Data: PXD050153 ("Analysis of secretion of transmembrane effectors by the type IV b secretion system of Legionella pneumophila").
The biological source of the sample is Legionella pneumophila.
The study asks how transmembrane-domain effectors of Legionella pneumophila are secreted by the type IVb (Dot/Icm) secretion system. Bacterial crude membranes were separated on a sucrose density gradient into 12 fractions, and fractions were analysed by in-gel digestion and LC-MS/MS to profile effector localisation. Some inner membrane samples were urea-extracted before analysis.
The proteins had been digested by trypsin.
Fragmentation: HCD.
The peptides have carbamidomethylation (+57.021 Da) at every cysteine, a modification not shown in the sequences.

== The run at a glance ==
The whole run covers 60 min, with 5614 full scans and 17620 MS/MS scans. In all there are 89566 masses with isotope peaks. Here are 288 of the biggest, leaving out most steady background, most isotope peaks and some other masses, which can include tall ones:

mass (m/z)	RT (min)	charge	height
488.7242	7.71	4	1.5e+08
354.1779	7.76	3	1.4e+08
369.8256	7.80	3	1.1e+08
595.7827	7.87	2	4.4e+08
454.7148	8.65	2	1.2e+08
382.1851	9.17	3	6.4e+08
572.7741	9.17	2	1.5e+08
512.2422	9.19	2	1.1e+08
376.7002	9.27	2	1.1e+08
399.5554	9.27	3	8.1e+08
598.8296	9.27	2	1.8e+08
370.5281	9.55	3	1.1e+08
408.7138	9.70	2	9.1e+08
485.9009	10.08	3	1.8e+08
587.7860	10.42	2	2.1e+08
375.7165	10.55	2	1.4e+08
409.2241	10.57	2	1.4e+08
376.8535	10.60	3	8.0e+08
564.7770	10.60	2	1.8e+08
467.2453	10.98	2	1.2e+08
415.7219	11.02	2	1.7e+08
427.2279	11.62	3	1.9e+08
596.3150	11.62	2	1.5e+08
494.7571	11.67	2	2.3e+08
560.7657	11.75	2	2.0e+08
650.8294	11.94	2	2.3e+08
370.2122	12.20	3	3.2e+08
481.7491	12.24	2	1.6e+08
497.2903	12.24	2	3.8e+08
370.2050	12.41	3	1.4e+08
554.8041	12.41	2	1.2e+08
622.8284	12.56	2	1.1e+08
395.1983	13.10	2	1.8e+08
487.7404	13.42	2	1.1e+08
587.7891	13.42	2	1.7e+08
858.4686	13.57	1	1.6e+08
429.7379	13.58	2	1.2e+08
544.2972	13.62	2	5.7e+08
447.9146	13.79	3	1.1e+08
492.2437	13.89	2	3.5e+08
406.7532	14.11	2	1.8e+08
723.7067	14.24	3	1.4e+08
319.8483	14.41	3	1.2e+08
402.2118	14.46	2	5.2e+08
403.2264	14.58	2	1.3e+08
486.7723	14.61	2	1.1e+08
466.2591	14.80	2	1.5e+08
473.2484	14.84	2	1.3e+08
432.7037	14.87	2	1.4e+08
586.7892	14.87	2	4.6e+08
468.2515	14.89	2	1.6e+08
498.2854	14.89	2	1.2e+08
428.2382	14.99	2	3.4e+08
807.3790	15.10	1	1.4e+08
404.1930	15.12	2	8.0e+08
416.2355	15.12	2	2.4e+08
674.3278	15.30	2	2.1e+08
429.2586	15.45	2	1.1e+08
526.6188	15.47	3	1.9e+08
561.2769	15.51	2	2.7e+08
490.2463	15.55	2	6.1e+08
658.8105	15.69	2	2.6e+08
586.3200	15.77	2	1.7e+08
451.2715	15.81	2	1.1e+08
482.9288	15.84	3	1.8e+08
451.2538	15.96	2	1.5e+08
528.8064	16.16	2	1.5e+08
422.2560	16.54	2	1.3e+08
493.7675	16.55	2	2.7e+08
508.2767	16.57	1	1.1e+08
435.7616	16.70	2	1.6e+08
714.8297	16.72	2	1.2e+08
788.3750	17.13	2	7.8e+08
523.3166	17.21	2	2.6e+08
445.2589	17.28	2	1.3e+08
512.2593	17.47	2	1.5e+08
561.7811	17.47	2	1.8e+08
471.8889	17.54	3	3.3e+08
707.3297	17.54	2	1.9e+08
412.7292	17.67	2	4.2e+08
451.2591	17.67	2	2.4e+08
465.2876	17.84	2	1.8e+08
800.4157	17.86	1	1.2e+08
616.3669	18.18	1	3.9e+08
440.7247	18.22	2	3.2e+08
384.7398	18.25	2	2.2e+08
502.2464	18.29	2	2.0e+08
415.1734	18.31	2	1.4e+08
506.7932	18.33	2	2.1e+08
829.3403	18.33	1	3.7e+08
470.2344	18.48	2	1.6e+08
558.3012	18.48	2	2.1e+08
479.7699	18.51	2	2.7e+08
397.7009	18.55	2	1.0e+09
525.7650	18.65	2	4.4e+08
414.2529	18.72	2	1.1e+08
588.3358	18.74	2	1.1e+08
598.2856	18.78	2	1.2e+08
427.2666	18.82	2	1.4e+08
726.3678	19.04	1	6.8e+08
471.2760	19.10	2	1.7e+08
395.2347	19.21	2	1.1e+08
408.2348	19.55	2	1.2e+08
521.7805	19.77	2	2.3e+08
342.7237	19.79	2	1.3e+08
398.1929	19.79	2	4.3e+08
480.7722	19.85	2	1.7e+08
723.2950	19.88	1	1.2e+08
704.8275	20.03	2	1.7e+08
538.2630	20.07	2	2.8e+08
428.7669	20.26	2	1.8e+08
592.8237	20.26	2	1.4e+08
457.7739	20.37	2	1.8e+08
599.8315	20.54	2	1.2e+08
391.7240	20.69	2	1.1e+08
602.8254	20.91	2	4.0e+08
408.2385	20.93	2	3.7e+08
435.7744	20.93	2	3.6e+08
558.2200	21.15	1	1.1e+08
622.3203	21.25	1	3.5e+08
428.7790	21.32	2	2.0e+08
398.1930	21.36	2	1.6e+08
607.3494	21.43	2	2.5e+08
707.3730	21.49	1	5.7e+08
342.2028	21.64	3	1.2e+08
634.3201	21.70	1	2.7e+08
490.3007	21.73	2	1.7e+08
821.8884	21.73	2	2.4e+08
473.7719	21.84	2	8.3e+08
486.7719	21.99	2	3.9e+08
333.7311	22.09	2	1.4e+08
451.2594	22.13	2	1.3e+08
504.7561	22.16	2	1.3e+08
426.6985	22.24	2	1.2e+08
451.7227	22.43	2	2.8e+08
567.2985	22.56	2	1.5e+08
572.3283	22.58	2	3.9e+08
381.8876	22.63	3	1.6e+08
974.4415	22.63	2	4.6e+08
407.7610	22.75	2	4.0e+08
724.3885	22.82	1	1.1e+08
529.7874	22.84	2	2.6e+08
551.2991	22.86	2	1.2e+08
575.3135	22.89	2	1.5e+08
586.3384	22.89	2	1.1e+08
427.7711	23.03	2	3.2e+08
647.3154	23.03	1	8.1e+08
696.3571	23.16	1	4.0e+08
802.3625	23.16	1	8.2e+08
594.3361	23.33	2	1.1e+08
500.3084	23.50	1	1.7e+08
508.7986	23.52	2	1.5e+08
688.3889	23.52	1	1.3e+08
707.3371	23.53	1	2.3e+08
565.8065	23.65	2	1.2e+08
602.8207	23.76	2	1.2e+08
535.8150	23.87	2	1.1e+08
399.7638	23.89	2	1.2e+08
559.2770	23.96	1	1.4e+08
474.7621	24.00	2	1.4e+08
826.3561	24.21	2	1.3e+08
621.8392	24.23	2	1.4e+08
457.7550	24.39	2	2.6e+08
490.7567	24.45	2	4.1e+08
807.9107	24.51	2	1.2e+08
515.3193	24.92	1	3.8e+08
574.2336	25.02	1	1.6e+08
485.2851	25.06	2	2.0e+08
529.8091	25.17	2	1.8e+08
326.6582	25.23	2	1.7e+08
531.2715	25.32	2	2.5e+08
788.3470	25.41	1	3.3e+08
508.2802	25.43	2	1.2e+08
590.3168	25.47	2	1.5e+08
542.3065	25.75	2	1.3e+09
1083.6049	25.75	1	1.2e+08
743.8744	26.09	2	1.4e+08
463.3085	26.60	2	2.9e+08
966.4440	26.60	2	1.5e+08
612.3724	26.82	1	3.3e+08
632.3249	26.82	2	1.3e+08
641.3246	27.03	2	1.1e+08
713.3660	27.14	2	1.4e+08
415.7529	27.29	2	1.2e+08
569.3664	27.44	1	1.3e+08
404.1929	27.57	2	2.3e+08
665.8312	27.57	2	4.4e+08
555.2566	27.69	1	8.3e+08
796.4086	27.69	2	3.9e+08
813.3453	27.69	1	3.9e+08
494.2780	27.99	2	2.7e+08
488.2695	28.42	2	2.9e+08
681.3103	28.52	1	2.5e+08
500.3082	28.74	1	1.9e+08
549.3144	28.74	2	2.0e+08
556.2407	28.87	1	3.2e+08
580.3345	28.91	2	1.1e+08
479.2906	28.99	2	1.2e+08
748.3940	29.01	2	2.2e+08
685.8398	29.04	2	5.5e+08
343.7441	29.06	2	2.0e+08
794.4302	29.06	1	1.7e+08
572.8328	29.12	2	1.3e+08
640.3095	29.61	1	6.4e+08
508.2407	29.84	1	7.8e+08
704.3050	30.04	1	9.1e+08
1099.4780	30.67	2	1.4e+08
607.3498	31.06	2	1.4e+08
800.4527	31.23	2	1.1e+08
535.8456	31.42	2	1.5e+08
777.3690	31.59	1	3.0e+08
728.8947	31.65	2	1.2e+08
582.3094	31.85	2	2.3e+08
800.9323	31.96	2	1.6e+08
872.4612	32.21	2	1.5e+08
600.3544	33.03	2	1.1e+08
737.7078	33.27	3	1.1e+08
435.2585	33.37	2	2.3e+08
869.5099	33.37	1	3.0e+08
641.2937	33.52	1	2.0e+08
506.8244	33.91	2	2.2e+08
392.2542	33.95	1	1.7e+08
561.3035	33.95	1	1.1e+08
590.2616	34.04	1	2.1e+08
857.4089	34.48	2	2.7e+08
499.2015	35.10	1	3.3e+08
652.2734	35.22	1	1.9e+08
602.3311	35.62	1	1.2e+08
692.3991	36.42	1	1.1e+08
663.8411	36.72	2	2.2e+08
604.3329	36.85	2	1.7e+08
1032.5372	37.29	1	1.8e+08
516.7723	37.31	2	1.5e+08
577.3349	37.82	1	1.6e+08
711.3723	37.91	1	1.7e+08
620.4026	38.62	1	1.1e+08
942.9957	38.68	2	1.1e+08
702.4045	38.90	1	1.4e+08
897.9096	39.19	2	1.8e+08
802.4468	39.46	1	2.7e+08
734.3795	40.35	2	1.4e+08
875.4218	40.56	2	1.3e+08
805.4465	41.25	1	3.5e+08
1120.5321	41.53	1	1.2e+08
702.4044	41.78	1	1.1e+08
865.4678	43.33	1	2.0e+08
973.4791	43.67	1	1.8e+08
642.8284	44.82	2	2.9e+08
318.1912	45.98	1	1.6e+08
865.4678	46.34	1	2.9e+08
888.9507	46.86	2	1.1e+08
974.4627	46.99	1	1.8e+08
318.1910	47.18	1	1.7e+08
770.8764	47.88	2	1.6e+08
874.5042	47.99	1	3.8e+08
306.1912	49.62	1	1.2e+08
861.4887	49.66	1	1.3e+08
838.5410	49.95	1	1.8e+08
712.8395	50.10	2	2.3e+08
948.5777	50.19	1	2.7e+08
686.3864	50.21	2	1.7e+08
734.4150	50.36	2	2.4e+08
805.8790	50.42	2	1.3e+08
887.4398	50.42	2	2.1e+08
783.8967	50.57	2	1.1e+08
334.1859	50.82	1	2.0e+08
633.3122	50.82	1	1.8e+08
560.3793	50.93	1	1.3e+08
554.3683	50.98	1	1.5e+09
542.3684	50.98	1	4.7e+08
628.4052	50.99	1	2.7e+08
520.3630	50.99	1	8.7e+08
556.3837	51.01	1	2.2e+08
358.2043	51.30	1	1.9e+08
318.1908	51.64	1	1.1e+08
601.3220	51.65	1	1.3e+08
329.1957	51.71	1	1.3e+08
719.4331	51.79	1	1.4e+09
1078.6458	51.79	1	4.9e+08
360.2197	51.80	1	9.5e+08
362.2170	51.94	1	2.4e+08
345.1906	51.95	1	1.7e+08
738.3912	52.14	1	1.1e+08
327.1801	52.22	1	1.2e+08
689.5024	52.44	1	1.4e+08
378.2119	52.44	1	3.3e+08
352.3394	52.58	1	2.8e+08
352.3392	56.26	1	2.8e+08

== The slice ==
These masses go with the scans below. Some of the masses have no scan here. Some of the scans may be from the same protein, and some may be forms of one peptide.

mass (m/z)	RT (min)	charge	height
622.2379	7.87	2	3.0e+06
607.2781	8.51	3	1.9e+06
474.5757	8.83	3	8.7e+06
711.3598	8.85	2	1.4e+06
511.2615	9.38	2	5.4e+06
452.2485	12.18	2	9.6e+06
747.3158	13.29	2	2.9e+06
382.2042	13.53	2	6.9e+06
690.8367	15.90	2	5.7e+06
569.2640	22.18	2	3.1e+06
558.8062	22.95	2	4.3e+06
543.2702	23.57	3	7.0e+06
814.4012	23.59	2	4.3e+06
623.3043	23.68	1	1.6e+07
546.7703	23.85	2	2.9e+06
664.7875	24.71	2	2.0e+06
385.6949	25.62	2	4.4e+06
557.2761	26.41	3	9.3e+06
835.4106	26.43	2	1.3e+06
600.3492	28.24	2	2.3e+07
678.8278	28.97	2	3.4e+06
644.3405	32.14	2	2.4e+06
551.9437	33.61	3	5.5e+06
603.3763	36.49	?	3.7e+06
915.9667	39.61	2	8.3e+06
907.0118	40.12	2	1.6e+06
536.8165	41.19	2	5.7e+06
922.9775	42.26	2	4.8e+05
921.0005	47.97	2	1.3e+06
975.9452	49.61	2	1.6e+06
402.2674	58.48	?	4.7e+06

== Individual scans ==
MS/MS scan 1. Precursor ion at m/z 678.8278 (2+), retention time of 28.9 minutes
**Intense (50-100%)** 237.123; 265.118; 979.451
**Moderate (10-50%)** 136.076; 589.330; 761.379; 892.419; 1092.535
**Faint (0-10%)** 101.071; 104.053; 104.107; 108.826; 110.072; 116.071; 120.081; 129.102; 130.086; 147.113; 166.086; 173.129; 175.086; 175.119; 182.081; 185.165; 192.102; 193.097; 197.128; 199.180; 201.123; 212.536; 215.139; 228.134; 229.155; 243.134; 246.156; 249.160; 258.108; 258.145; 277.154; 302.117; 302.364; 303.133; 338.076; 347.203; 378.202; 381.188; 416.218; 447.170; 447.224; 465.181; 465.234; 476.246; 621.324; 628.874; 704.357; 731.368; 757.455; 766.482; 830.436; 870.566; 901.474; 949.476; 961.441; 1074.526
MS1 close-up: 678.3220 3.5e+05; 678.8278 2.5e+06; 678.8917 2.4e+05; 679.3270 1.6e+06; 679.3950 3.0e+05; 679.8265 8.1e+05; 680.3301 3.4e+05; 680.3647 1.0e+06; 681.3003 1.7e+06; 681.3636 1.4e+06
Matches:
#1 TYISMGDIETAR: 99%
Fragment matches:
- immonium M, 104.053
- immonium Y, 136.076
- internal IS-CO, 173.129
- y1, 175.119
- internal IS, 201.123
- internal IE-CO, 215.139
- a2, 237.123
- internal IE, 243.134
- y2, 246.156
- internal YI-CO, 249.160
- b2, 265.118
- internal YI, 277.154
- y3, 347.203
- b3, 378.202
- b4-H2O, 447.224
- b4, 465.234
- y4, 476.246
- y5, 589.330
- y6, 704.357
- y7, 761.379
- y8, 892.419
- y9-H2O, 961.441
- y9, 979.451
- y10-H2O, 1074.526
- y10, 1092.535

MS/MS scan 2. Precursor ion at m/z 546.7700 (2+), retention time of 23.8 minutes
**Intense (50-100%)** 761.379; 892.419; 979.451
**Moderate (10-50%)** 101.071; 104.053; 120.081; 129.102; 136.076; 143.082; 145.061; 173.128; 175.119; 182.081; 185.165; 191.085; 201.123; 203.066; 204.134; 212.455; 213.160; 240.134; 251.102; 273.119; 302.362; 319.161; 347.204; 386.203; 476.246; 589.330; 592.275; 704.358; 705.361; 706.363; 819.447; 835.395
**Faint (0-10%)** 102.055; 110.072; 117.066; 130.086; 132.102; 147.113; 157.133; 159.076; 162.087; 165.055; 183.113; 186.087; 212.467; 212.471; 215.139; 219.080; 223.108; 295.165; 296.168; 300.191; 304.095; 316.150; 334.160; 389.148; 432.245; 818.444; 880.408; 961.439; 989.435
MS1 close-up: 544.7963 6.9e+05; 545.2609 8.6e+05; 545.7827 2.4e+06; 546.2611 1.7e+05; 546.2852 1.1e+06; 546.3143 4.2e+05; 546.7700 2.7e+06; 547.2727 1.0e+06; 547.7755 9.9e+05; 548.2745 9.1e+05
Compared with scan 1, the neutral mass is about 264.12 Da lighter. Recurring here: scan 1's y1, y3, y4, y5, y6, y7, y8 and y9. Moved by the same mass: that scan's b4 to 201.123 (b2 here).
Matches:
#1 ISMGDIETAR: 99%
Fragment matches:
- immonium E, 102.055
- immonium M, 104.053
- a2, 173.128
- y1, 175.119
- b2-H2O, 183.113
- internal SM-CO, 191.085
- b2, 201.123
- internal SM, 219.080
- internal MGD, 304.095
- y3, 347.204
- y4, 476.246
- y5, 589.330
- y6, 704.358
- y7, 761.379
- y8, 892.419
- y9-H2O, 961.439
- y9, 979.451

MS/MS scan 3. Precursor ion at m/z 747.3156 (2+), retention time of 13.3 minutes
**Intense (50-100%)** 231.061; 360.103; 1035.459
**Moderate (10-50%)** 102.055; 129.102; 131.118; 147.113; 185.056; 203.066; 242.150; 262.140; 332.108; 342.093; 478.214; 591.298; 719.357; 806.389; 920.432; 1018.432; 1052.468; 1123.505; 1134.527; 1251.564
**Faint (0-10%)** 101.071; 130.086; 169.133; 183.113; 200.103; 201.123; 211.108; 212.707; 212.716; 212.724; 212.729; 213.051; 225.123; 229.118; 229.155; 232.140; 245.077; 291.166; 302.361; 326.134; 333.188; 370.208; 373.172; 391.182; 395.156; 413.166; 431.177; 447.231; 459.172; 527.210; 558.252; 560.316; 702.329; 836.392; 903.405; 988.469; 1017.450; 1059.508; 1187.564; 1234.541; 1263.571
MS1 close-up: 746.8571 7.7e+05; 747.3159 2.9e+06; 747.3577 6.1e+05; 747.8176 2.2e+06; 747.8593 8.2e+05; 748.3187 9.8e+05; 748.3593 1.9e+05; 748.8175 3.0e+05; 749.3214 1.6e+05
Matches:
#1 DDEVDNSQLSEDK: 99%
Fragment matches:
- immonium Q, 101.071
- immonium E, 102.055
- y1-H2O, 129.102
- y1-NH3, 130.086
- y1, 147.113
- internal LS-H2O, 183.113
- internal LS, 201.123
- a2, 203.066
- internal EV-H2O, 211.108
- b2-H2O, 213.051
- internal EV, 229.118
- b2, 231.061
- internal QL, 242.150
- internal DE, 245.077
- y2, 262.140
- a3, 332.108
- b3-H2O, 342.093
- b3, 360.103
- y3-H2O, 373.172
- y3, 391.182
- a4, 431.177
- b4, 459.172
- y4, 478.214
- y5, 591.298
- y6-NH3, 702.329
- y6, 719.357
- y7, 806.389
- y8-NH3, 903.405
- y8, 920.432
- y9-H2O, 1017.450
- y9-NH3, 1018.432
- y9, 1035.459
- y10, 1134.527
- y11, 1263.571

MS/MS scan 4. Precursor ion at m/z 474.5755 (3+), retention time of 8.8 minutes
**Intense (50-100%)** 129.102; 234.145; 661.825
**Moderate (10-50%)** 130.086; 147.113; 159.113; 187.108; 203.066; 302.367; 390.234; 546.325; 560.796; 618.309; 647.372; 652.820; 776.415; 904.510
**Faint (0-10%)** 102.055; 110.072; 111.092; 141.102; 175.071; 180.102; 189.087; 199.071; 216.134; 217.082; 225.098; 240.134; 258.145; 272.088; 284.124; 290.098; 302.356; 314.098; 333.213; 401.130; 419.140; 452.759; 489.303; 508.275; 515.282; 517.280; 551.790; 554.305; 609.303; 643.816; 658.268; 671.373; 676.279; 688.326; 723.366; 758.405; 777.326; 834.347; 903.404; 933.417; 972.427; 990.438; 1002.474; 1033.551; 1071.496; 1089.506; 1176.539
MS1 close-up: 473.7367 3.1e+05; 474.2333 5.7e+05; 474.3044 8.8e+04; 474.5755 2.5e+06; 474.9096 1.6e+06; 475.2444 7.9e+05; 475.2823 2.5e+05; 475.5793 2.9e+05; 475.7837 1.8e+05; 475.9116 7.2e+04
Matches:
#1 VSDSEKETGVGVSK: 99%
Fragment matches:
- immonium E, 102.055
- y1-H2O, 129.102
- y1-NH3, 130.086
- y1, 147.113
- a2, 159.113
- internal SD-CO, 175.071
- b2, 187.108
- internal SE-CO, 189.087
- internal SE-H2O, 199.071
- internal SD, 203.066
- y2-H2O, 216.134
- internal SE, 217.082
- y2, 234.145
- internal EK-H2O, 240.134
- internal EK, 258.145
- internal SDS-H2O, 272.088
- b3-H2O, 284.124
- internal SDS, 290.098
- y3, 333.213
- y4, 390.234
- internal SDSE, 419.140
- y9^2, 452.759
- y5, 489.303
- y10-H2O^2, 508.275
- y10^2, 517.280
- y6, 546.325
- y11-H2O^2, 551.790
- y11^2, 560.796
- y12-H2O^2, 609.303
- y12^2, 618.309
- y7, 647.372
- y13-H2O^2, 652.820
- y13^2, 661.825
- y8-H2O, 758.405
- y8, 776.415
- y9, 904.510
- b9, 933.417
- y10, 1033.551
- b11-H2O, 1071.496
- b11, 1089.506

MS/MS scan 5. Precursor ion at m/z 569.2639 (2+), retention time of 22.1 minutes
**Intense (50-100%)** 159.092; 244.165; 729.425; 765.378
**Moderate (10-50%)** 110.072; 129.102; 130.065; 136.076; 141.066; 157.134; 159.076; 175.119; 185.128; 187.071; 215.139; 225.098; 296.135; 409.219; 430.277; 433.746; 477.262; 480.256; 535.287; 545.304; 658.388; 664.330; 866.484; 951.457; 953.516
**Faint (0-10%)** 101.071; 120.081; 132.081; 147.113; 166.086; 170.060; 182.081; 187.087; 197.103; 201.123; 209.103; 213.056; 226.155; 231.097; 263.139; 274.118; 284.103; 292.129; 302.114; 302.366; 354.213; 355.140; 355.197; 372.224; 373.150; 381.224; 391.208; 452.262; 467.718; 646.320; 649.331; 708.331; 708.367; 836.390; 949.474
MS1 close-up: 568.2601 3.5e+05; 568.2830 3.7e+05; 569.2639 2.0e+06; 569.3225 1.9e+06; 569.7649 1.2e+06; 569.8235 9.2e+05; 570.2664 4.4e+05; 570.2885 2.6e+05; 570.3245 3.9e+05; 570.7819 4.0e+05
Matches:
#1 ADWTEYQPK: 99%
Fragment matches:
- immonium Q, 101.071
- y1-H2O, 129.102
- immonium Y, 136.076
- y1, 147.113
- a2, 159.076
- immonium W, 159.092
- b2, 187.071
- y2-H2O, 226.155
- y2, 244.165
- y3-H2O, 354.213
- b3-H2O, 355.140
- y3-NH3, 355.197
- y3, 372.224
- b3, 373.150
- y7-NH3^2, 467.718
- y4, 535.287
- y5-H2O, 646.320
- y5, 664.330
- y6, 765.378
- y7, 951.457
Apparently also in the isolation window: AISHALDALAR (2+), giving y1 175.119, b2 185.128, b4 409.219, y4 430.277, b5 480.256, y5 545.304, y6 658.388, b7 708.367, y7 729.425, y8 866.484, y9 953.516

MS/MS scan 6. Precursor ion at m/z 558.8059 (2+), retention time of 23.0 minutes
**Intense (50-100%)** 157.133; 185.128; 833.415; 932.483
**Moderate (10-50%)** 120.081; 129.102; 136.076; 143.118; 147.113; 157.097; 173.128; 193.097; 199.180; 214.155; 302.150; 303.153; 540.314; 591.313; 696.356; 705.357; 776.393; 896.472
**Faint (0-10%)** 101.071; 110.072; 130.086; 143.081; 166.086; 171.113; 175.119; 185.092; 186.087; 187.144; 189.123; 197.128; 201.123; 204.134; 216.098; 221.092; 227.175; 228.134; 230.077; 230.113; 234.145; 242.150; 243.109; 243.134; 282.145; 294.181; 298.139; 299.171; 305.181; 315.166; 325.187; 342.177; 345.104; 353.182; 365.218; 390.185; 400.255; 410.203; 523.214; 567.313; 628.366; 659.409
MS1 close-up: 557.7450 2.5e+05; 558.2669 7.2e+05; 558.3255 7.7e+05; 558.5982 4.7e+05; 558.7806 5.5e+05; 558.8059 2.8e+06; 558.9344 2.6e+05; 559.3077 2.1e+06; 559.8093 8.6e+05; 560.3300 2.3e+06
Matches:
#1 AIVGANPEAFK: 99%
Fragment matches:
- immonium F, 120.081
- y1-H2O, 129.102
- y1-NH3, 130.086
- y1, 147.113
- internal VG, 157.097
- a2, 157.133
- b2, 185.128
- internal AN, 186.087
- internal VGA, 228.134
- internal GAN, 243.109
- y2, 294.181
- internal PEA, 298.139
- internal VGAN, 342.177
- y6^2, 353.182
- y3, 365.218
- y5, 591.313
- y6, 705.357
- y7, 776.393
- y8, 833.415
- y9, 932.483

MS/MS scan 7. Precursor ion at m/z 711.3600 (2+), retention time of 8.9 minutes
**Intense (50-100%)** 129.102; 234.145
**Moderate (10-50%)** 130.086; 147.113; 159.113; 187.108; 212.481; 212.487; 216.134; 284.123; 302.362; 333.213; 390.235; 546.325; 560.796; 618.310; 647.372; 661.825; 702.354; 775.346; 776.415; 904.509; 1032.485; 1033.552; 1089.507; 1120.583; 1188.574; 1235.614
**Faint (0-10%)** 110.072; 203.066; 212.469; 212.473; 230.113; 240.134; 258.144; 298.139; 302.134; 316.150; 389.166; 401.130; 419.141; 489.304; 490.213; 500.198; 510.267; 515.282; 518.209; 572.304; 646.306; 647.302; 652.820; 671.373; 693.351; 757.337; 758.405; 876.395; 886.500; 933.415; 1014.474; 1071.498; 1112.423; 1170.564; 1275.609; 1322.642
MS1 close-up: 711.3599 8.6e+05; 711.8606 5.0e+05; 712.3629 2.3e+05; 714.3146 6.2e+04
The same neutral mass as scan 4, at another charge and at about the same time. Recurring here: that scan's y6, y7, y8, y9, y10, y11^2, y12^2 and y13^2.
Matches:
#1 VSDSEKETGVGVSK: 99%
Fragment matches:
- y1-H2O, 129.102
- y1-NH3, 130.086
- y1, 147.113
- a2, 159.113
- b2, 187.108
- internal SD, 203.066
- y2-H2O, 216.134
- y2, 234.145
- internal EK-H2O, 240.134
- internal EK, 258.144
- b3-H2O, 284.123
- b3, 302.134
- y3, 333.213
- b4, 389.166
- y4, 390.235
- internal SDSE, 419.141
- y5, 489.304
- a5, 490.213
- b5-H2O, 500.198
- b5, 518.209
- y6, 546.325
- y11^2, 560.796
- y12^2, 618.310
- b6, 646.306
- y7, 647.372
- y13-H2O^2, 652.820
- y13^2, 661.825
- p-H2O^2, 702.354
- b7-H2O, 757.337
- y8-H2O, 758.405
- b7, 775.346
- y8, 776.415
- b8, 876.395
- y9-H2O, 886.500
- y9, 904.509
- b9, 933.415
- b10-H2O, 1014.474
- b10, 1032.485
- y10, 1033.552
- b11-H2O, 1071.498
- b11, 1089.507
- y11, 1120.583
- b12-H2O, 1170.564
- b12, 1188.574
- y12, 1235.614
- b13, 1275.609
- y13, 1322.642

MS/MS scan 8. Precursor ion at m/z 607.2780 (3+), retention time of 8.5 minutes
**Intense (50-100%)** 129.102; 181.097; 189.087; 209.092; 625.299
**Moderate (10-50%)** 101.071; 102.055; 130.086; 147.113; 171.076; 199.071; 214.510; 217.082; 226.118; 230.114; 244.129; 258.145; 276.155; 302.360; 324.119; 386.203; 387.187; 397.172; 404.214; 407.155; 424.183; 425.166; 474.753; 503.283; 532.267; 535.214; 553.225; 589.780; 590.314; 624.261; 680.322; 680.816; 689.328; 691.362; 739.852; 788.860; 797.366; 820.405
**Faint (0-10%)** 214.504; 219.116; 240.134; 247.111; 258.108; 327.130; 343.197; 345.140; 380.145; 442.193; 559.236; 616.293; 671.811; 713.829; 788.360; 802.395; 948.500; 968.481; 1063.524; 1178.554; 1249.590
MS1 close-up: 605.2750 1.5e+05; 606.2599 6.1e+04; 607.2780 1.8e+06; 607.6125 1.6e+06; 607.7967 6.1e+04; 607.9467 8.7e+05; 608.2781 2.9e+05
Matches:
#1 EPDTQADDKETSVQEK: 99%
Fragment matches:
- immonium Q, 101.071
- a1, 102.055
- y1-H2O, 129.102
- y1-NH3, 130.086
- y1, 147.113
- internal TS-H2O, 171.076
- internal TS, 189.087
- internal DT-H2O, 199.071
- b2-H2O, 209.092
- internal DT, 217.082
- internal TQ, 230.114
- internal DK, 244.129
- internal QE, 258.108
- y2-H2O, 258.145
- y2, 276.155
- b3-H2O, 324.119
- internal DTQ-H2O, 327.130
- internal DTQ, 345.140
- y3-H2O, 386.203
- y3-NH3, 387.187
- y3, 404.214
- b4-H2O, 425.166
- internal PDTQ, 442.193
- y8^2, 474.753
- y4, 503.283
- y9^2, 532.267
- b5-H2O, 553.225
- y10^2, 589.780
- y5, 590.314
- y11-H2O^2, 616.293
- b6-H2O, 624.261
- y11^2, 625.299
- y12-H2O^2, 680.322
- y12-NH3^2, 680.816
- y12^2, 689.328
- y6, 691.362
- y13^2, 739.852
- y14-H2O^2, 788.360
- y14-NH3^2, 788.860
- y14^2, 797.366
- y7-H2O, 802.395
- y7, 820.405
- y8, 948.500
- y9, 1063.524
- y10, 1178.554
- y11, 1249.590

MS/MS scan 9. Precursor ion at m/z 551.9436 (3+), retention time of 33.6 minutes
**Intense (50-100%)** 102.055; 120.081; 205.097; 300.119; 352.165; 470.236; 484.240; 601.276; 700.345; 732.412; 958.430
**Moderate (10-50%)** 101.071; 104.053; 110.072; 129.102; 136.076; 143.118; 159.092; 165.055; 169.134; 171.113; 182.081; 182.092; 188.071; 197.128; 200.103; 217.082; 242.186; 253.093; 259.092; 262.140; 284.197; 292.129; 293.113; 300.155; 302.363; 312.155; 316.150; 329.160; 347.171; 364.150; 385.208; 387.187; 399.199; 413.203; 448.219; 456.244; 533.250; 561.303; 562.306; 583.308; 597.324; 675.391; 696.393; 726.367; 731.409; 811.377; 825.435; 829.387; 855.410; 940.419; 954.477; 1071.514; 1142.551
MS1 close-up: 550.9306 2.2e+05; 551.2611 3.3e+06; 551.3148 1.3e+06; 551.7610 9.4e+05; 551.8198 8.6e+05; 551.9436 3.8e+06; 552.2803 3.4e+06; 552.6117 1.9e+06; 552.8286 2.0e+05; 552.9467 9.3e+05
Matches:
#1 VPSDLAIEEVMAHDK: 99%
Fragment matches:
- immonium E, 102.055
- immonium M, 104.053
- immonium H, 110.072
- y1-H2O, 129.102
- a2, 169.134
- b2, 197.128
- y3^2, 200.103
- y2, 262.140
- internal PSD, 300.119
- internal DLA, 300.155
- internal SDL, 316.150
- internal SDLA, 387.187
- y3, 399.199
- internal PSDL, 413.203
- y4, 470.236
- internal PSDLA, 484.240
- b6, 583.308
- internal PSDLAI, 597.324
- y5, 601.276
- b7, 696.393
- y6, 700.345
- y7-H2O, 811.377
- b8, 825.435
- y7, 829.387
- y8-H2O, 940.419
- b9, 954.477
- y8, 958.430
- y9, 1071.514
- y10, 1142.551

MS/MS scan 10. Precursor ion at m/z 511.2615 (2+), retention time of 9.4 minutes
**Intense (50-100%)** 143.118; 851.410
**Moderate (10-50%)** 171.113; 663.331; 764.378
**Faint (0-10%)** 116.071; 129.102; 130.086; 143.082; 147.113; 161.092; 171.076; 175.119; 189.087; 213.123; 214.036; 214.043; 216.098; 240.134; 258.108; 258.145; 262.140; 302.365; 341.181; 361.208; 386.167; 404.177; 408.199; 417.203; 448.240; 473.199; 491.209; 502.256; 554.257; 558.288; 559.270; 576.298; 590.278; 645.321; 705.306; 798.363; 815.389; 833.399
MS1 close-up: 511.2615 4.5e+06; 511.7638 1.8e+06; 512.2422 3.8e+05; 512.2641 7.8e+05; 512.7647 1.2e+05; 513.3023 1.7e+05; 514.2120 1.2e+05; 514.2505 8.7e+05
Matches:
#1 GISTSQSVDK: 99%
Fragment matches:
- y1-H2O, 129.102
- y1-NH3, 130.086
- a2, 143.118
- y1, 147.113
- internal ST-CO, 161.092
- internal ST-H2O, 171.076
- b2, 171.113
- internal ST, 189.087
- internal SQ, 216.098
- b3-H2O, 240.134
- b3, 258.145
- y2, 262.140
- b4-H2O, 341.181
- y3, 361.208
- internal STSQ, 404.177
- y8-H2O^2, 417.203
- y4, 448.240
- p-H2O^2, 502.256
- y5-H2O, 558.288
- y5-NH3, 559.270
- y5, 576.298
- y6-H2O, 645.321
- y6, 663.331
- y7, 764.378
- y8-H2O, 833.399
- y8, 851.410

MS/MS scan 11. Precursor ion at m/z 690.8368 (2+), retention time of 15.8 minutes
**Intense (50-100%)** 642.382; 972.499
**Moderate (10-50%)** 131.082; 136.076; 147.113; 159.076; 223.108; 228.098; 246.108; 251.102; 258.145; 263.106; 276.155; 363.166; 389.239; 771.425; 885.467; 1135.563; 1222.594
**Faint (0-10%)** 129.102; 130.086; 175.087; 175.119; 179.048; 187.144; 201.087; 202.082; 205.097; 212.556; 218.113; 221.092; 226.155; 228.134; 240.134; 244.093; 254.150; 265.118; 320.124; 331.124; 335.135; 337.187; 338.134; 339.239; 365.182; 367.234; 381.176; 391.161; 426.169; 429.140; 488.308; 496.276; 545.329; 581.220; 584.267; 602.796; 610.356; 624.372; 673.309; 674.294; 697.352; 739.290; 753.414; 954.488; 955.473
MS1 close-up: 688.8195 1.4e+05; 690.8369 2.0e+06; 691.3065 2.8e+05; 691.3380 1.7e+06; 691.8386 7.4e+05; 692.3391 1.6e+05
Matches:
#1 SASYSNEPGVIEK: 99%
Fragment matches:
- y1-H2O, 129.102
- y1-NH3, 130.086
- a2, 131.082
- immonium Y, 136.076
- y1, 147.113
- b2, 159.076
- internal SN, 202.082
- a3, 218.113
- internal SY-CO, 223.108
- b3-H2O, 228.098
- internal NE, 244.093
- b3, 246.108
- internal SY, 251.102
- internal PGV, 254.150
- y2-H2O, 258.145
- y2, 276.155
- internal SYS-H2O, 320.124
- internal SNE, 331.124
- internal SYS, 338.134
- internal PGVI, 367.234
- y3, 389.239
- b4-H2O, 391.161
- y4, 488.308
- internal PGVIE, 496.276
- y5, 545.329
- y11-H2O^2, 602.796
- y6-H2O, 624.372
- y6, 642.382
- b7, 739.290
- y7-H2O, 753.414
- y7, 771.425
- y8, 885.467
- y9-H2O, 954.488
- y9-NH3, 955.473
- y9, 972.499
- y10, 1135.563
- y11, 1222.594

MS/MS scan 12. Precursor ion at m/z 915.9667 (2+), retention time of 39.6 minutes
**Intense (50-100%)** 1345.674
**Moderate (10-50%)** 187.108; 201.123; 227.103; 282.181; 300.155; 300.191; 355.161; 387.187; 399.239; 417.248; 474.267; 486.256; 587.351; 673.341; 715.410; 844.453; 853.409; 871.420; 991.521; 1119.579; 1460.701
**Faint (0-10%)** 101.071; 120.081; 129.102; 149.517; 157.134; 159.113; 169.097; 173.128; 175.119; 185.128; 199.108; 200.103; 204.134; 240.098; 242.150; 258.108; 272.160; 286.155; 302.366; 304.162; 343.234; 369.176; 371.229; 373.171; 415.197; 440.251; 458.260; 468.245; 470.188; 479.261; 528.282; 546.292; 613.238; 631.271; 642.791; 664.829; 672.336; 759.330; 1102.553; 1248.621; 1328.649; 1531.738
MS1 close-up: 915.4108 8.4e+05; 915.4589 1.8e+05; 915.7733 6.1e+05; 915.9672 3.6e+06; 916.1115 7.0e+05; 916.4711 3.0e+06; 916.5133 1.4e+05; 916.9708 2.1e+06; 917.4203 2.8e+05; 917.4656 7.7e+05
Matches:
#1 VSLADPEQFEQIGLER: 99%
Fragment matches:
- immonium Q, 101.071
- immonium F, 120.081
- internal LA-CO, 157.134
- a2, 159.113
- b2-H2O, 169.097
- internal SL-CO, 173.128
- y1, 175.119
- internal LA, 185.128
- b2, 187.108
- internal PE-CO, 199.108
- internal SL, 201.123
- internal PE, 227.103
- internal EQ-H2O, 240.098
- internal QI, 242.150
- internal EQ, 258.108
- internal SLA, 272.160
- b3-H2O, 282.181
- y2-H2O, 286.155
- internal LAD, 300.155
- b3, 300.191
- y2, 304.162
- a4, 343.234
- internal PEQ, 355.161
- b4, 371.229
- internal SLAD, 387.187
- y3-H2O, 399.239
- y3, 417.248
- a5, 458.260
- b5-H2O, 468.245
- internal DPEQ, 470.188
- y4, 474.267
- b5, 486.256
- y5, 587.351
- internal PEQFE, 631.271
- y11-NH3^2, 664.829
- y11^2, 673.341
- y6, 715.410
- internal PEQFEQ, 759.330
- y7, 844.453
- y8, 991.521
- y9-NH3, 1102.553
- y9, 1119.579
- y10, 1248.621
- y11-NH3, 1328.649
- y11, 1345.674
- y12, 1460.701
- y13, 1531.738

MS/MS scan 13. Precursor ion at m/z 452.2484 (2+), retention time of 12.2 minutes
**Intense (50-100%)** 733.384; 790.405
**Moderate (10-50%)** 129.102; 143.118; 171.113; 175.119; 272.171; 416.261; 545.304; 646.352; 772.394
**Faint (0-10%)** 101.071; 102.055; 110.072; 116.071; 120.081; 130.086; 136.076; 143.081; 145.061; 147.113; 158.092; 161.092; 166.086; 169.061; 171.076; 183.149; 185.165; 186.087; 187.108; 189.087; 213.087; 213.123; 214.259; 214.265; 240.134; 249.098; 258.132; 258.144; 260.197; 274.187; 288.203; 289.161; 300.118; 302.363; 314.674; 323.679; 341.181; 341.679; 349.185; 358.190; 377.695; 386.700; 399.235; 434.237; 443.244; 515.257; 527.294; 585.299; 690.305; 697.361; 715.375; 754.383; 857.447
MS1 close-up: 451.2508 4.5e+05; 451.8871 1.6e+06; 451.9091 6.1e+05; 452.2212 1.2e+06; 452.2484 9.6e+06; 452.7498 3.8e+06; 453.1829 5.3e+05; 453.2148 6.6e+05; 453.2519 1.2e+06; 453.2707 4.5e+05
Matches:
#1 LGSTEQLR: 99%
Fragment matches:
- immonium Q, 101.071
- immonium E, 102.055
- a2, 143.118
- internal GS, 145.061
- y1-NH3, 158.092
- internal ST-CO, 161.092
- internal ST-H2O, 171.076
- b2, 171.113
- y1, 175.119
- internal ST, 189.087
- b3-H2O, 240.134
- b3, 258.144
- y2, 288.203
- y5-H2O^2, 314.674
- y5^2, 323.679
- b4-H2O, 341.181
- y6-H2O^2, 358.190
- y7-H2O^2, 386.700
- y3-NH3, 399.235
- y3, 416.261
- p-H2O^2, 443.244
- y4-H2O, 527.294
- y4, 545.304
- y5, 646.352
- y6-H2O, 715.375
- y6, 733.384
- y7-H2O, 772.394
- y7, 790.405

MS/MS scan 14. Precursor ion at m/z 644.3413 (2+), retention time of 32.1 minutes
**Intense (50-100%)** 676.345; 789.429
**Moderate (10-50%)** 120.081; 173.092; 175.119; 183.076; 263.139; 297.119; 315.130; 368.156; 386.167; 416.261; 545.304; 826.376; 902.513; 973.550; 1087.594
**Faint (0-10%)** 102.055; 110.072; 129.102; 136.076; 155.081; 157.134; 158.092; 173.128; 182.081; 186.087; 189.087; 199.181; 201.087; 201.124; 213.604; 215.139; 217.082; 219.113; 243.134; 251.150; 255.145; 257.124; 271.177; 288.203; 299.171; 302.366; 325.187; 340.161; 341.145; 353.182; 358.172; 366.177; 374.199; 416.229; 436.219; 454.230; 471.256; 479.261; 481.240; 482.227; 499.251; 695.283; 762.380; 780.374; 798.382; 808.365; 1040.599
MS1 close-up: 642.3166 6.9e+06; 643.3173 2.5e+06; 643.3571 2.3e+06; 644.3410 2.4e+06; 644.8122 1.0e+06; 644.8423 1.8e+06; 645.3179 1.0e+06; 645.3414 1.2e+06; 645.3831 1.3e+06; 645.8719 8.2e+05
Matches:
#1 EANALLMEQLR: 99%
Fragment matches:
- a1, 102.055
- y1-NH3, 158.092
- a2, 173.092
- y1, 175.119
- b2-H2O, 183.076
- internal AN, 186.087
- b2, 201.087
- internal ANA, 257.124
- y2-NH3, 271.177
- y2, 288.203
- b3-H2O, 297.119
- internal NAL, 299.171
- b3, 315.130
- a4, 358.172
- b4-H2O, 368.156
- b4, 386.167
- y3, 416.261
- a5, 471.256
- b5-H2O, 481.240
- b5-NH3, 482.227
- b5, 499.251
- y4, 545.304
- y5, 676.345
- y6, 789.429
- y7, 902.513
- y8, 973.550
- y9, 1087.594

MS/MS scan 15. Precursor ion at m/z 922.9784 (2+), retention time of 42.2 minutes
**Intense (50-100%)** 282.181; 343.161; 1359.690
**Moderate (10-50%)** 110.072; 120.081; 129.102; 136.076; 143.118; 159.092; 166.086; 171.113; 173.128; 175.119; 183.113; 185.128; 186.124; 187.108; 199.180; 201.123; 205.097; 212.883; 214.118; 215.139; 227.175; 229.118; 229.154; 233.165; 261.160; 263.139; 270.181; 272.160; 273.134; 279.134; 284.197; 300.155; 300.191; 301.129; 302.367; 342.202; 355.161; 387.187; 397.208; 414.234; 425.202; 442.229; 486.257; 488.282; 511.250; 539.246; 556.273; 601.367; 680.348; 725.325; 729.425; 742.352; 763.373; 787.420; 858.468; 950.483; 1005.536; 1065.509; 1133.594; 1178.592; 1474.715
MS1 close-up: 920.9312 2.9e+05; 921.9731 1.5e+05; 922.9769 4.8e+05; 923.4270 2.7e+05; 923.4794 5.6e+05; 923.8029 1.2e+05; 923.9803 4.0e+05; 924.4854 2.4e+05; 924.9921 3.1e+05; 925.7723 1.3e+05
Compared with scan 12, the neutral mass is about 14.02 Da heavier. The peaks in common include scan 12's b2, b3, b5 and y1. Shifted by that mass: scan 12's y4 to 488.282, y5 to 601.367, y6 to 729.425, y7 to 858.468, y8 to 1005.536.
Matches:
#1 VSLADPEQFEQIGLE[+14.0157]R: 85%
Fragment matches:
- immonium F, 120.081
- y1, 175.119
- b2, 187.108
- internal SLA, 272.160
- b3-H2O, 282.181
- internal IGL, 284.197
- internal LAD, 300.155
- b3, 300.191
- internal PEQ, 355.161
- internal SLAD, 387.187
- internal LADP, 397.208
- y3-NH3, 414.234
- b5, 486.257
- y4, 488.282
- y5, 601.367
- y11^2, 680.348
- y6, 729.425
- y7, 858.468
- y8, 1005.536
- y9, 1133.594
- y11, 1359.690
- y12, 1474.715

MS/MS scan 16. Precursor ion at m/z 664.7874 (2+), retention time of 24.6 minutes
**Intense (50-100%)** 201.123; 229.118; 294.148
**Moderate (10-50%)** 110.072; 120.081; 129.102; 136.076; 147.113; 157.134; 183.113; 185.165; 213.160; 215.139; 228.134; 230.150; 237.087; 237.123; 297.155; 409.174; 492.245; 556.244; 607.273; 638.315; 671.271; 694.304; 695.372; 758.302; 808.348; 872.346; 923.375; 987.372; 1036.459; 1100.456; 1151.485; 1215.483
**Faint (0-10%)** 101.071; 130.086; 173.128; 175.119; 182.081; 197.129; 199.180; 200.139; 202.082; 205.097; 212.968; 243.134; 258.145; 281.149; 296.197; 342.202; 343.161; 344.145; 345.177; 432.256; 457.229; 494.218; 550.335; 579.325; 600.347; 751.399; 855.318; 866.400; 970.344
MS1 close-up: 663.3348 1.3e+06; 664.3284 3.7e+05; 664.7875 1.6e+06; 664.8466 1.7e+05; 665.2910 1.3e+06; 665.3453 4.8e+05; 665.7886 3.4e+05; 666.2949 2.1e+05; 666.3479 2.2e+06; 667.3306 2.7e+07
Matches:
#1 LDIDNSDFDM[+15.9949]K: 50%
#2 LDLDNSDFDM[+15.9949]K: 50%
Fragment matches (best match):
- immonium F, 120.081
- y1-H2O, 129.102
- y1-NH3, 130.086
- y1, 147.113
- a2, 201.123
- internal NS, 202.082
- b2, 229.118
- y2-CH4SO, 230.150
- y2, 294.148
- b3, 342.202
- internal IDN, 343.161
- internal DID, 344.145
- y3-CH4SO, 345.177
- y3, 409.174
- b4, 457.229
- y4-CH4SO, 492.245
- y4, 556.244
- y5-CH4SO, 607.273
- y5, 671.271
- y6-CH4SO, 694.304
- y6, 758.302
- y7-CH4SO, 808.348
- y7-NH3, 855.318
- y7, 872.346
- y8-CH4SO, 923.375
- y8-NH3, 970.344
- y8, 987.372
- y9-CH4SO, 1036.459
- y9, 1100.456
- y10-CH4SO, 1151.485
- y10, 1215.483

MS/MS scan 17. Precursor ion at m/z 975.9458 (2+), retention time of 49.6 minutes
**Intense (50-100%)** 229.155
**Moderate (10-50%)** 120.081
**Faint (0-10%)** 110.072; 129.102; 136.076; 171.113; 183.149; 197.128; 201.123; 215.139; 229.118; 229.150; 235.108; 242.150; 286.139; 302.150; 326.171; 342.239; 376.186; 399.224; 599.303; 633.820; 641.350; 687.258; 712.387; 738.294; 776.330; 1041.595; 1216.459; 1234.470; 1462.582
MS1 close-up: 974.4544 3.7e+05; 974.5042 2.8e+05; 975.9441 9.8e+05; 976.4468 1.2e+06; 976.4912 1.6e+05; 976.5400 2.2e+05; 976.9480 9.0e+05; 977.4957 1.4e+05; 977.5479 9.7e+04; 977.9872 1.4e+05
Matches:
#1 ITESTDEGDDNGIDFIPL: 90%
Fragment matches:
- immonium F, 120.081
- internal GI, 171.113
- b2-H2O, 197.128
- internal ID-CO, 201.123
- b2, 215.139
- internal ID, 229.118
- y2, 229.155
- internal GID, 286.139
- b3-H2O, 326.171
- y3, 342.239
- internal IDF, 376.186
- b7, 776.330
- b12-H2O, 1216.459
- b12, 1234.470
- b14, 1462.582

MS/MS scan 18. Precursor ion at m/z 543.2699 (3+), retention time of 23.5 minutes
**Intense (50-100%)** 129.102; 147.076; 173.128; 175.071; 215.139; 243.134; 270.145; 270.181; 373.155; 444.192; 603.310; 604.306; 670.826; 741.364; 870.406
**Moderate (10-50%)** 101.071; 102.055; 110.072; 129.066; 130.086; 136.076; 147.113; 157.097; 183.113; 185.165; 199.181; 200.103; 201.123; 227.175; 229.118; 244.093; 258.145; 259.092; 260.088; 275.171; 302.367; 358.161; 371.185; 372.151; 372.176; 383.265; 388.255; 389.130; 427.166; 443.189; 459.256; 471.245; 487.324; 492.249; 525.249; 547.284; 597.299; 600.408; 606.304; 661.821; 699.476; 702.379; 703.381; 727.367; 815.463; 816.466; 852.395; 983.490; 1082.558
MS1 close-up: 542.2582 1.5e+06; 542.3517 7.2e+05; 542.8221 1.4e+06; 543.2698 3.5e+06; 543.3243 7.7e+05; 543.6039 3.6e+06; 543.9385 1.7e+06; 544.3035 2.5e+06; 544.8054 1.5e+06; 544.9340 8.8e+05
Matches:
#1 SSLEEVIEHGSANQK: 99%
Fragment matches:
- immonium Q, 101.071
- immonium E, 102.055
- immonium H, 110.072
- y1-H2O, 129.102
- y1-NH3, 130.086
- a2, 147.076
- y1, 147.113
- b2, 175.071
- y2-NH3, 258.145
- b3-H2O, 270.145
- y2, 275.171
- internal EEV, 358.161
- y7^2, 371.185
- internal LEE, 372.176
- internal LEEV, 471.245
- y9^2, 492.249
- y5, 547.284
- y11-H2O^2, 597.299
- y6, 604.306
- y11^2, 606.304
- y12-H2O^2, 661.821
- y12^2, 670.826
- y13^2, 727.367
- y7, 741.364
- y8-H2O, 852.395
- y8, 870.406
- y9, 983.490
- y10, 1082.558
Apparently also in the isolation window: GVLLVGSPGTGK (2+), giving b2 157.097, b3 270.181, b4 383.265, y5 459.256, y7 603.310, y8 702.379, y9 815.463

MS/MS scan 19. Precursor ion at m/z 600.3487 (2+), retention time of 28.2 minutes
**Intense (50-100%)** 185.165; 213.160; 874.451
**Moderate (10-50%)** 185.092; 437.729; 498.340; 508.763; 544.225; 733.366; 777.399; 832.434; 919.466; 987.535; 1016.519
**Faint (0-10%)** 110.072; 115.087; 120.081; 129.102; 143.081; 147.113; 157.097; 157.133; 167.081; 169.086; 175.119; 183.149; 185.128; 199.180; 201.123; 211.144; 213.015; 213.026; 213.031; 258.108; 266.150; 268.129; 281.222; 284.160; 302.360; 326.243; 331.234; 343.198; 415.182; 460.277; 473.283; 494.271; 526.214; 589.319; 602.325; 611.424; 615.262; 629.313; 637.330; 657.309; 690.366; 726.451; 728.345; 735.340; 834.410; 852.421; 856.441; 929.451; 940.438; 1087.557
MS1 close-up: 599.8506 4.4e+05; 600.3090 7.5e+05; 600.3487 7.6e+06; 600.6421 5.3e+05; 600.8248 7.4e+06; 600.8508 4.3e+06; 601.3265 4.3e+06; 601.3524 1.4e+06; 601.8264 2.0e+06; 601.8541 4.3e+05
Matches:
#1 LVIPSTEEIAK: 99%
Fragment matches:
- y1-H2O, 129.102
- y1, 147.113
- internal PS-CO, 157.097
- internal IA-CO, 157.133
- internal PS-H2O, 167.081
- internal IP-CO, 183.149
- internal PS, 185.092
- internal IA, 185.128
- a2, 185.165
- y2-NH3, 201.123
- internal IP, 211.144
- b2, 213.160
- b3, 326.243
- y3, 331.234
- internal PSTE, 415.182
- y8^2, 437.729
- y4, 460.277
- y9^2, 494.271
- internal PSTEE, 544.225
- y5, 589.319
- internal PSTEEI, 657.309
- y6, 690.366
- y7, 777.399
- y8-H2O, 856.441
- y8, 874.451
- y9, 987.535

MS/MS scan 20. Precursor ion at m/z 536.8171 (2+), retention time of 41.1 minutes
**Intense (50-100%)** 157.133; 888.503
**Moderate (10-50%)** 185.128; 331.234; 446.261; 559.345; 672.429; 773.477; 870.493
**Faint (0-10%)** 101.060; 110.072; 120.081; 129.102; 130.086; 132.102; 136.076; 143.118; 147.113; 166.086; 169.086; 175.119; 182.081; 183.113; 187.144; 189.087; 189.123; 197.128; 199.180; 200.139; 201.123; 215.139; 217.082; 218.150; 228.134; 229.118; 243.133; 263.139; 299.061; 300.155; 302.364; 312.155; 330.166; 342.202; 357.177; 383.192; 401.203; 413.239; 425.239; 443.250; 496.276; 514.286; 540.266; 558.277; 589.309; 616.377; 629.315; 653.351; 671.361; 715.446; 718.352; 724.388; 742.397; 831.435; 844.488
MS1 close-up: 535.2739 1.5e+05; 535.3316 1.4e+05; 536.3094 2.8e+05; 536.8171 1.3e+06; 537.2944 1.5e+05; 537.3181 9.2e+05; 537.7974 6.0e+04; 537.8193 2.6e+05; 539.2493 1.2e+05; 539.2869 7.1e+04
Matches:
#1 ALDTLLDLAK: 99%
Fragment matches:
- y1-H2O, 129.102
- y1-NH3, 130.086
- y1, 147.113
- a2, 157.133
- b2, 185.128
- internal TL-CO, 187.144
- internal DT-CO, 189.087
- internal TL-H2O, 197.128
- y2-H2O, 200.139
- y2-NH3, 201.123
- internal TL, 215.139
- internal DT, 217.082
- y2, 218.150
- internal LD, 229.118
- b3, 300.155
- internal LDT-H2O, 312.155
- internal LDT, 330.166
- y3, 331.234
- internal LLD, 342.202
- b4-H2O, 383.192
- b4, 401.203
- internal LDLA, 413.239
- internal LDTL, 443.250
- y4, 446.261
- b5-H2O, 496.276
- b5, 514.286
- y5, 559.345
- y6, 672.429
- b7-H2O, 724.388
- b7, 742.397
- y7, 773.477
- y8-H2O, 870.493
- y8, 888.503

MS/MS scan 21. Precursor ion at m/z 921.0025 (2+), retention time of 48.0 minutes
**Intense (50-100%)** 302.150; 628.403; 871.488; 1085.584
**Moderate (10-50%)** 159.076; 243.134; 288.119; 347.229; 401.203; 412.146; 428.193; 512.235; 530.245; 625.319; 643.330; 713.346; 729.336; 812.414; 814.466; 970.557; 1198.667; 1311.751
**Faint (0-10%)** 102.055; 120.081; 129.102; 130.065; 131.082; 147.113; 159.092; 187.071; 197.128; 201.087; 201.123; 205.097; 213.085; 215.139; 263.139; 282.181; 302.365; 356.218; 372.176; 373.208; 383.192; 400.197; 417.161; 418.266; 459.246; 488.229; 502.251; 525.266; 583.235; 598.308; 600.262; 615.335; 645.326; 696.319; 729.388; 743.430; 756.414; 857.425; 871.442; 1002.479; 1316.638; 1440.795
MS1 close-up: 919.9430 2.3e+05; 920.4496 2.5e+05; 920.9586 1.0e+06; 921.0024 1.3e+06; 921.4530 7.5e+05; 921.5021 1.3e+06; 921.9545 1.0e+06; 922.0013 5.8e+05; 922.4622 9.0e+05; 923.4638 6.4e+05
Matches:
#1 SAEIELIDVGADPLASIK: 70%
#2 SAEIELIDVGADPIASIK: 30%
Fragment matches (best match):
- immonium E, 102.055
- y1-H2O, 129.102
- a2, 131.082
- y1, 147.113
- b2, 159.076
- internal AD, 187.071
- internal AE, 201.087
- internal SI, 201.123
- internal DP, 213.085
- internal EI-CO, 215.139
- internal EI, 243.134
- internal PLA, 282.181
- b3, 288.119
- y3, 347.229
- internal IEL, 356.218
- internal EIE, 372.176
- a4, 373.208
- b4-H2O, 383.192
- b4, 401.203
- y4, 418.266
- a5, 502.251
- b5-H2O, 512.235
- b5, 530.245
- a6, 615.335
- b6-H2O, 625.319
- y6, 628.403
- b6, 643.330
- y7, 743.430
- b7, 756.414
- y8, 814.466
- b8, 871.442
- y9, 871.488
- y10, 970.557
- y11, 1085.584
- y12, 1198.667
- y13, 1311.751
- y14, 1440.795

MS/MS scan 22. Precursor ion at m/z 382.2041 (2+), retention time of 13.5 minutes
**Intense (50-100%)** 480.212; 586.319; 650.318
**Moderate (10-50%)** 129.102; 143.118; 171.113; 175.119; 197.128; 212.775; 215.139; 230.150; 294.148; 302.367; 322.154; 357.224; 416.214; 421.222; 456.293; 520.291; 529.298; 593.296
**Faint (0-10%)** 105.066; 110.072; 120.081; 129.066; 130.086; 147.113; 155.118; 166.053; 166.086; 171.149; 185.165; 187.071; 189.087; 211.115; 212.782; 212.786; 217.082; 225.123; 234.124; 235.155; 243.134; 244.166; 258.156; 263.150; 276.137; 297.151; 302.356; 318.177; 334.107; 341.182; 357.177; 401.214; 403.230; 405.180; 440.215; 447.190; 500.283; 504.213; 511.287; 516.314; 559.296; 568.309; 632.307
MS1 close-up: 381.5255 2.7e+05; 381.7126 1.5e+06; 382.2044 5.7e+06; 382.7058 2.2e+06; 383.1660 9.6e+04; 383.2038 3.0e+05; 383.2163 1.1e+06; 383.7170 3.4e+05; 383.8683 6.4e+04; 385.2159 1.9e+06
Matches:
#1 LGLGEM[+15.9949]K: 99%
Fragment matches:
- y1-H2O, 129.102
- y1-NH3, 130.086
- a2, 143.118
- y1, 147.113
- b2, 171.113
- y2-CH4SO, 230.150
- y2-H2O, 276.137
- y2, 294.148
- y5^2, 297.151
- internal GEM[+15.9949], 334.107
- internal GLGE, 357.177
- y3-H2O, 405.180
- y4-CH4SO, 416.214
- internal LGEM[+15.9949], 447.190
- y4, 480.212
- y5-CH4SO, 529.298
- y6-CH4SO, 586.319
- y5, 593.296
- y6-H2O, 632.307
- y6, 650.318

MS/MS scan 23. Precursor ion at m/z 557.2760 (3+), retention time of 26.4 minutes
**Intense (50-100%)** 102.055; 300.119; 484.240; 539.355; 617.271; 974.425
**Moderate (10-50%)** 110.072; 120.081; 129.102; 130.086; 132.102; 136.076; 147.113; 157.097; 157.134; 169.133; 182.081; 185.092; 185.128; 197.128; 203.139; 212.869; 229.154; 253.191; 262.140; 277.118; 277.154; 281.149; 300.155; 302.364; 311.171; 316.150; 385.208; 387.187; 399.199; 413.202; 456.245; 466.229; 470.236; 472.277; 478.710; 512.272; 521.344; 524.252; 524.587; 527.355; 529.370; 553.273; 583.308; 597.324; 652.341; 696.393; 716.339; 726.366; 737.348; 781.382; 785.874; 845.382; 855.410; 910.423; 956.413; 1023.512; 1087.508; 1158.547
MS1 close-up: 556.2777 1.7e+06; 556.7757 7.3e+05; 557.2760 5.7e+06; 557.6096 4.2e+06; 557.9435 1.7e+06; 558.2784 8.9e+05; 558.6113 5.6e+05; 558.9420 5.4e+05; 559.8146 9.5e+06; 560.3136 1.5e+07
Against scan 9, the neutral mass is about 16.00 Da heavier. The peaks in common include that scan's b2, b6, b7, y2, y3 and y4. Moved by the same mass: scan 9's y5 to 617.271, y6 to 716.339, y7 to 845.382, y8 to 974.425, y9 to 1087.508.
Matches:
#1 VPSDLAIEEVM[+15.9949]AHDK: 99%
Fragment matches:
- immonium E, 102.055
- immonium H, 110.072
- y1-H2O, 129.102
- y1-NH3, 130.086
- y1, 147.113
- a2, 169.133
- b2, 197.128
- y2, 262.140
- internal PSD, 300.119
- internal DLA, 300.155
- internal SDL, 316.150
- internal SDLA, 387.187
- y3, 399.199
- internal PSDL, 413.202
- y4, 470.236
- y8-H2O^2, 478.710
- internal PSDLA, 484.240
- b5, 512.272
- y14^3, 524.252
- y14^3 M+1, 524.587
- y5-CH4SO, 553.273
- b6, 583.308
- internal PSDLAI, 597.324
- y5, 617.271
- y6-CH4SO, 652.341
- b7, 696.393
- y6, 716.339
- y13^2, 737.348
- y7-CH4SO, 781.382
- y14^2, 785.874
- y7, 845.382
- y8-CH4SO, 910.423
- y8-H2O, 956.413
- y8, 974.425
- y9-CH4SO, 1023.512
- y9, 1087.508
- y10, 1158.547

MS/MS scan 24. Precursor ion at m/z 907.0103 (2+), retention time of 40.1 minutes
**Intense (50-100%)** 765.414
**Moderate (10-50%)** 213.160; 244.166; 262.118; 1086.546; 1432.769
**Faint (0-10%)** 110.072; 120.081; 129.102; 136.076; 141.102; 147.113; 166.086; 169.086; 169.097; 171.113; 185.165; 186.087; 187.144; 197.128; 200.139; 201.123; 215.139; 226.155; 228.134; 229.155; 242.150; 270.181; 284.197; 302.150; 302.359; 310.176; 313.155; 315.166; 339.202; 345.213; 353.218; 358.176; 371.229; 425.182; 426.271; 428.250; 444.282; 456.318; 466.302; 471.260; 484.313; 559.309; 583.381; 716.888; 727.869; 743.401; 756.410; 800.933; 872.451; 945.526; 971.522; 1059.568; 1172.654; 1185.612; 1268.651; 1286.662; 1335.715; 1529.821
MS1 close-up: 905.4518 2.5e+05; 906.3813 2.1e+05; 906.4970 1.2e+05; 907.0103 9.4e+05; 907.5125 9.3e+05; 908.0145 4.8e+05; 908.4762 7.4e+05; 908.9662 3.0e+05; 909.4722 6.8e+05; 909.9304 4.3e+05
Matches:
#1 VLAPPYINSSIVDVTPK: 99%
Fragment matches:
- y1-H2O, 129.102
- immonium Y, 136.076
- internal AP-CO, 141.102
- y1, 147.113
- internal AP, 169.097
- a2, 185.165
- internal IN-CO, 200.139
- internal SI, 201.123
- b2, 213.160
- y2-H2O, 226.155
- internal IN, 228.134
- y2, 244.166
- b3, 284.197
- internal INS, 315.166
- y3, 345.213
- internal PPY, 358.176
- y4-H2O, 426.271
- y4, 444.282
- internal PPYI, 471.260
- y5, 559.309
- y13^2, 716.888
- y14-H2O^2, 756.410
- y14^2, 765.414
- y15^2, 800.933
- y9, 945.526
- y10, 1059.568
- y11, 1172.654
- y12, 1335.715
- y13, 1432.769
- y14, 1529.821

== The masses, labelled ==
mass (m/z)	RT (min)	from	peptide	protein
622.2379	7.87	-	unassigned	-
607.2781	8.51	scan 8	EPDTQADDKETSVQEK	Pilus assembly protein FimV (A0AAN5PFT1)
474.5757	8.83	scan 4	VSDSEKETGVGVSK	Pilus assembly protein FimV (A0AAN5PFT1)
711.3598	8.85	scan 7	VSDSEKETGVGVSK	Pilus assembly protein FimV (A0AAN5PFT1)
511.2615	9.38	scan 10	GISTSQSVDK	Pilus assembly protein FimV (A0AAN5PFT1)
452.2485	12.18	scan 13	LGSTEQLR	Pilus assembly protein FimV (A0AAN5PFT1)
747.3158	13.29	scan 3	DDEVDNSQLSEDK	Pilus assembly protein FimV (A0AAN5PFT1)
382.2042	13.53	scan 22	LGLGEM[+15.9949]K	Pilus assembly protein FimV (A0AAN5PFT1)
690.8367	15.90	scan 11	SASYSNEPGVIEK	Pilus assembly protein FimV (A0AAN5PFT1)
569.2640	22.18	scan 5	ADWTEYQPK	Pilus assembly protein FimV (A0AAN5PFT1)
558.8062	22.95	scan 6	AIVGANPEAFK	Pilus assembly protein FimV (A0AAN5PFT1)
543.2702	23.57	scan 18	SSLEEVIEHGSANQK	Pilus assembly protein FimV (A0AAN5PFT1)
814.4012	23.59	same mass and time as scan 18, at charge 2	SSLEEVIEHGSANQK	Pilus assembly protein FimV (A0AAN5PFT1)
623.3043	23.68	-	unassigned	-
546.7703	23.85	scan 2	ISMGDIETAR	Pilus assembly protein FimV (A0AAN5PFT1)
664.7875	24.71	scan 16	LDIDNSDFDM[+15.9949]K (I or L uncertain)	Pilus assembly protein FimV (A0AAN5PFT1)
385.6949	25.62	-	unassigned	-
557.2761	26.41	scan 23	VPSDLAIEEVM[+15.9949]AHDK	Pilus assembly protein FimV (A0AAN5PFT1)
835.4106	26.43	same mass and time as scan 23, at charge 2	VPSDLAIEEVM[+15.9949]AHDK	Pilus assembly protein FimV (A0AAN5PFT1)
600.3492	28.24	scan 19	LVIPSTEEIAK	Pilus assembly protein FimV (A0AAN5PFT1)
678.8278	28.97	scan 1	TYISMGDIETAR	Pilus assembly protein FimV (A0AAN5PFT1)
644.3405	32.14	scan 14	EANALLMEQLR	Pilus assembly protein FimV (A0AAN5PFT1)
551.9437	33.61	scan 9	VPSDLAIEEVMAHDK	Pilus assembly protein FimV (A0AAN5PFT1)
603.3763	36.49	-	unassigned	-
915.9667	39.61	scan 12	VSLADPEQFEQIGLER	Pilus assembly protein FimV (A0AAN5PFT1)
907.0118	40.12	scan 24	VLAPPYINSSIVDVTPK	Pilus assembly protein FimV (A0AAN5PFT1)
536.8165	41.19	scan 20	ALDTLLDLAK	Pilus assembly protein FimV (A0AAN5PFT1)
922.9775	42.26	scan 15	VSLADPEQFEQIGLE[+14.0157]R	Pilus assembly protein FimV (A0AAN5PFT1)
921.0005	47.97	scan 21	SAEIELIDVGADPLASIK (I or L uncertain)	Pilus assembly protein FimV (A0AAN5PFT1)
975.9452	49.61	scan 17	ITESTDEGDDNGIDFIPL	Pilus assembly protein FimV (A0AAN5PFT1)
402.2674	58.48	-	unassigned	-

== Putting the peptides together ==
- Scans 1, 2, 3, 4, 5, 6, 7, 8, 9, 10, 11, 12, 13, 14, 15, 16, 17, 18, 19, 20, 21, 22, 23 and 24: 21 peptides of Pilus assembly protein FimV (JBJ86_02165, A0AAN5PFT1). These scans cover residues 22-28, 38-71, 149-161, 212-222, 235-260, 271-287, 363-373, 480-518, 540-547, 593-605, 636-653, 689-699, 735-744 and 766-802 of its 813 residues.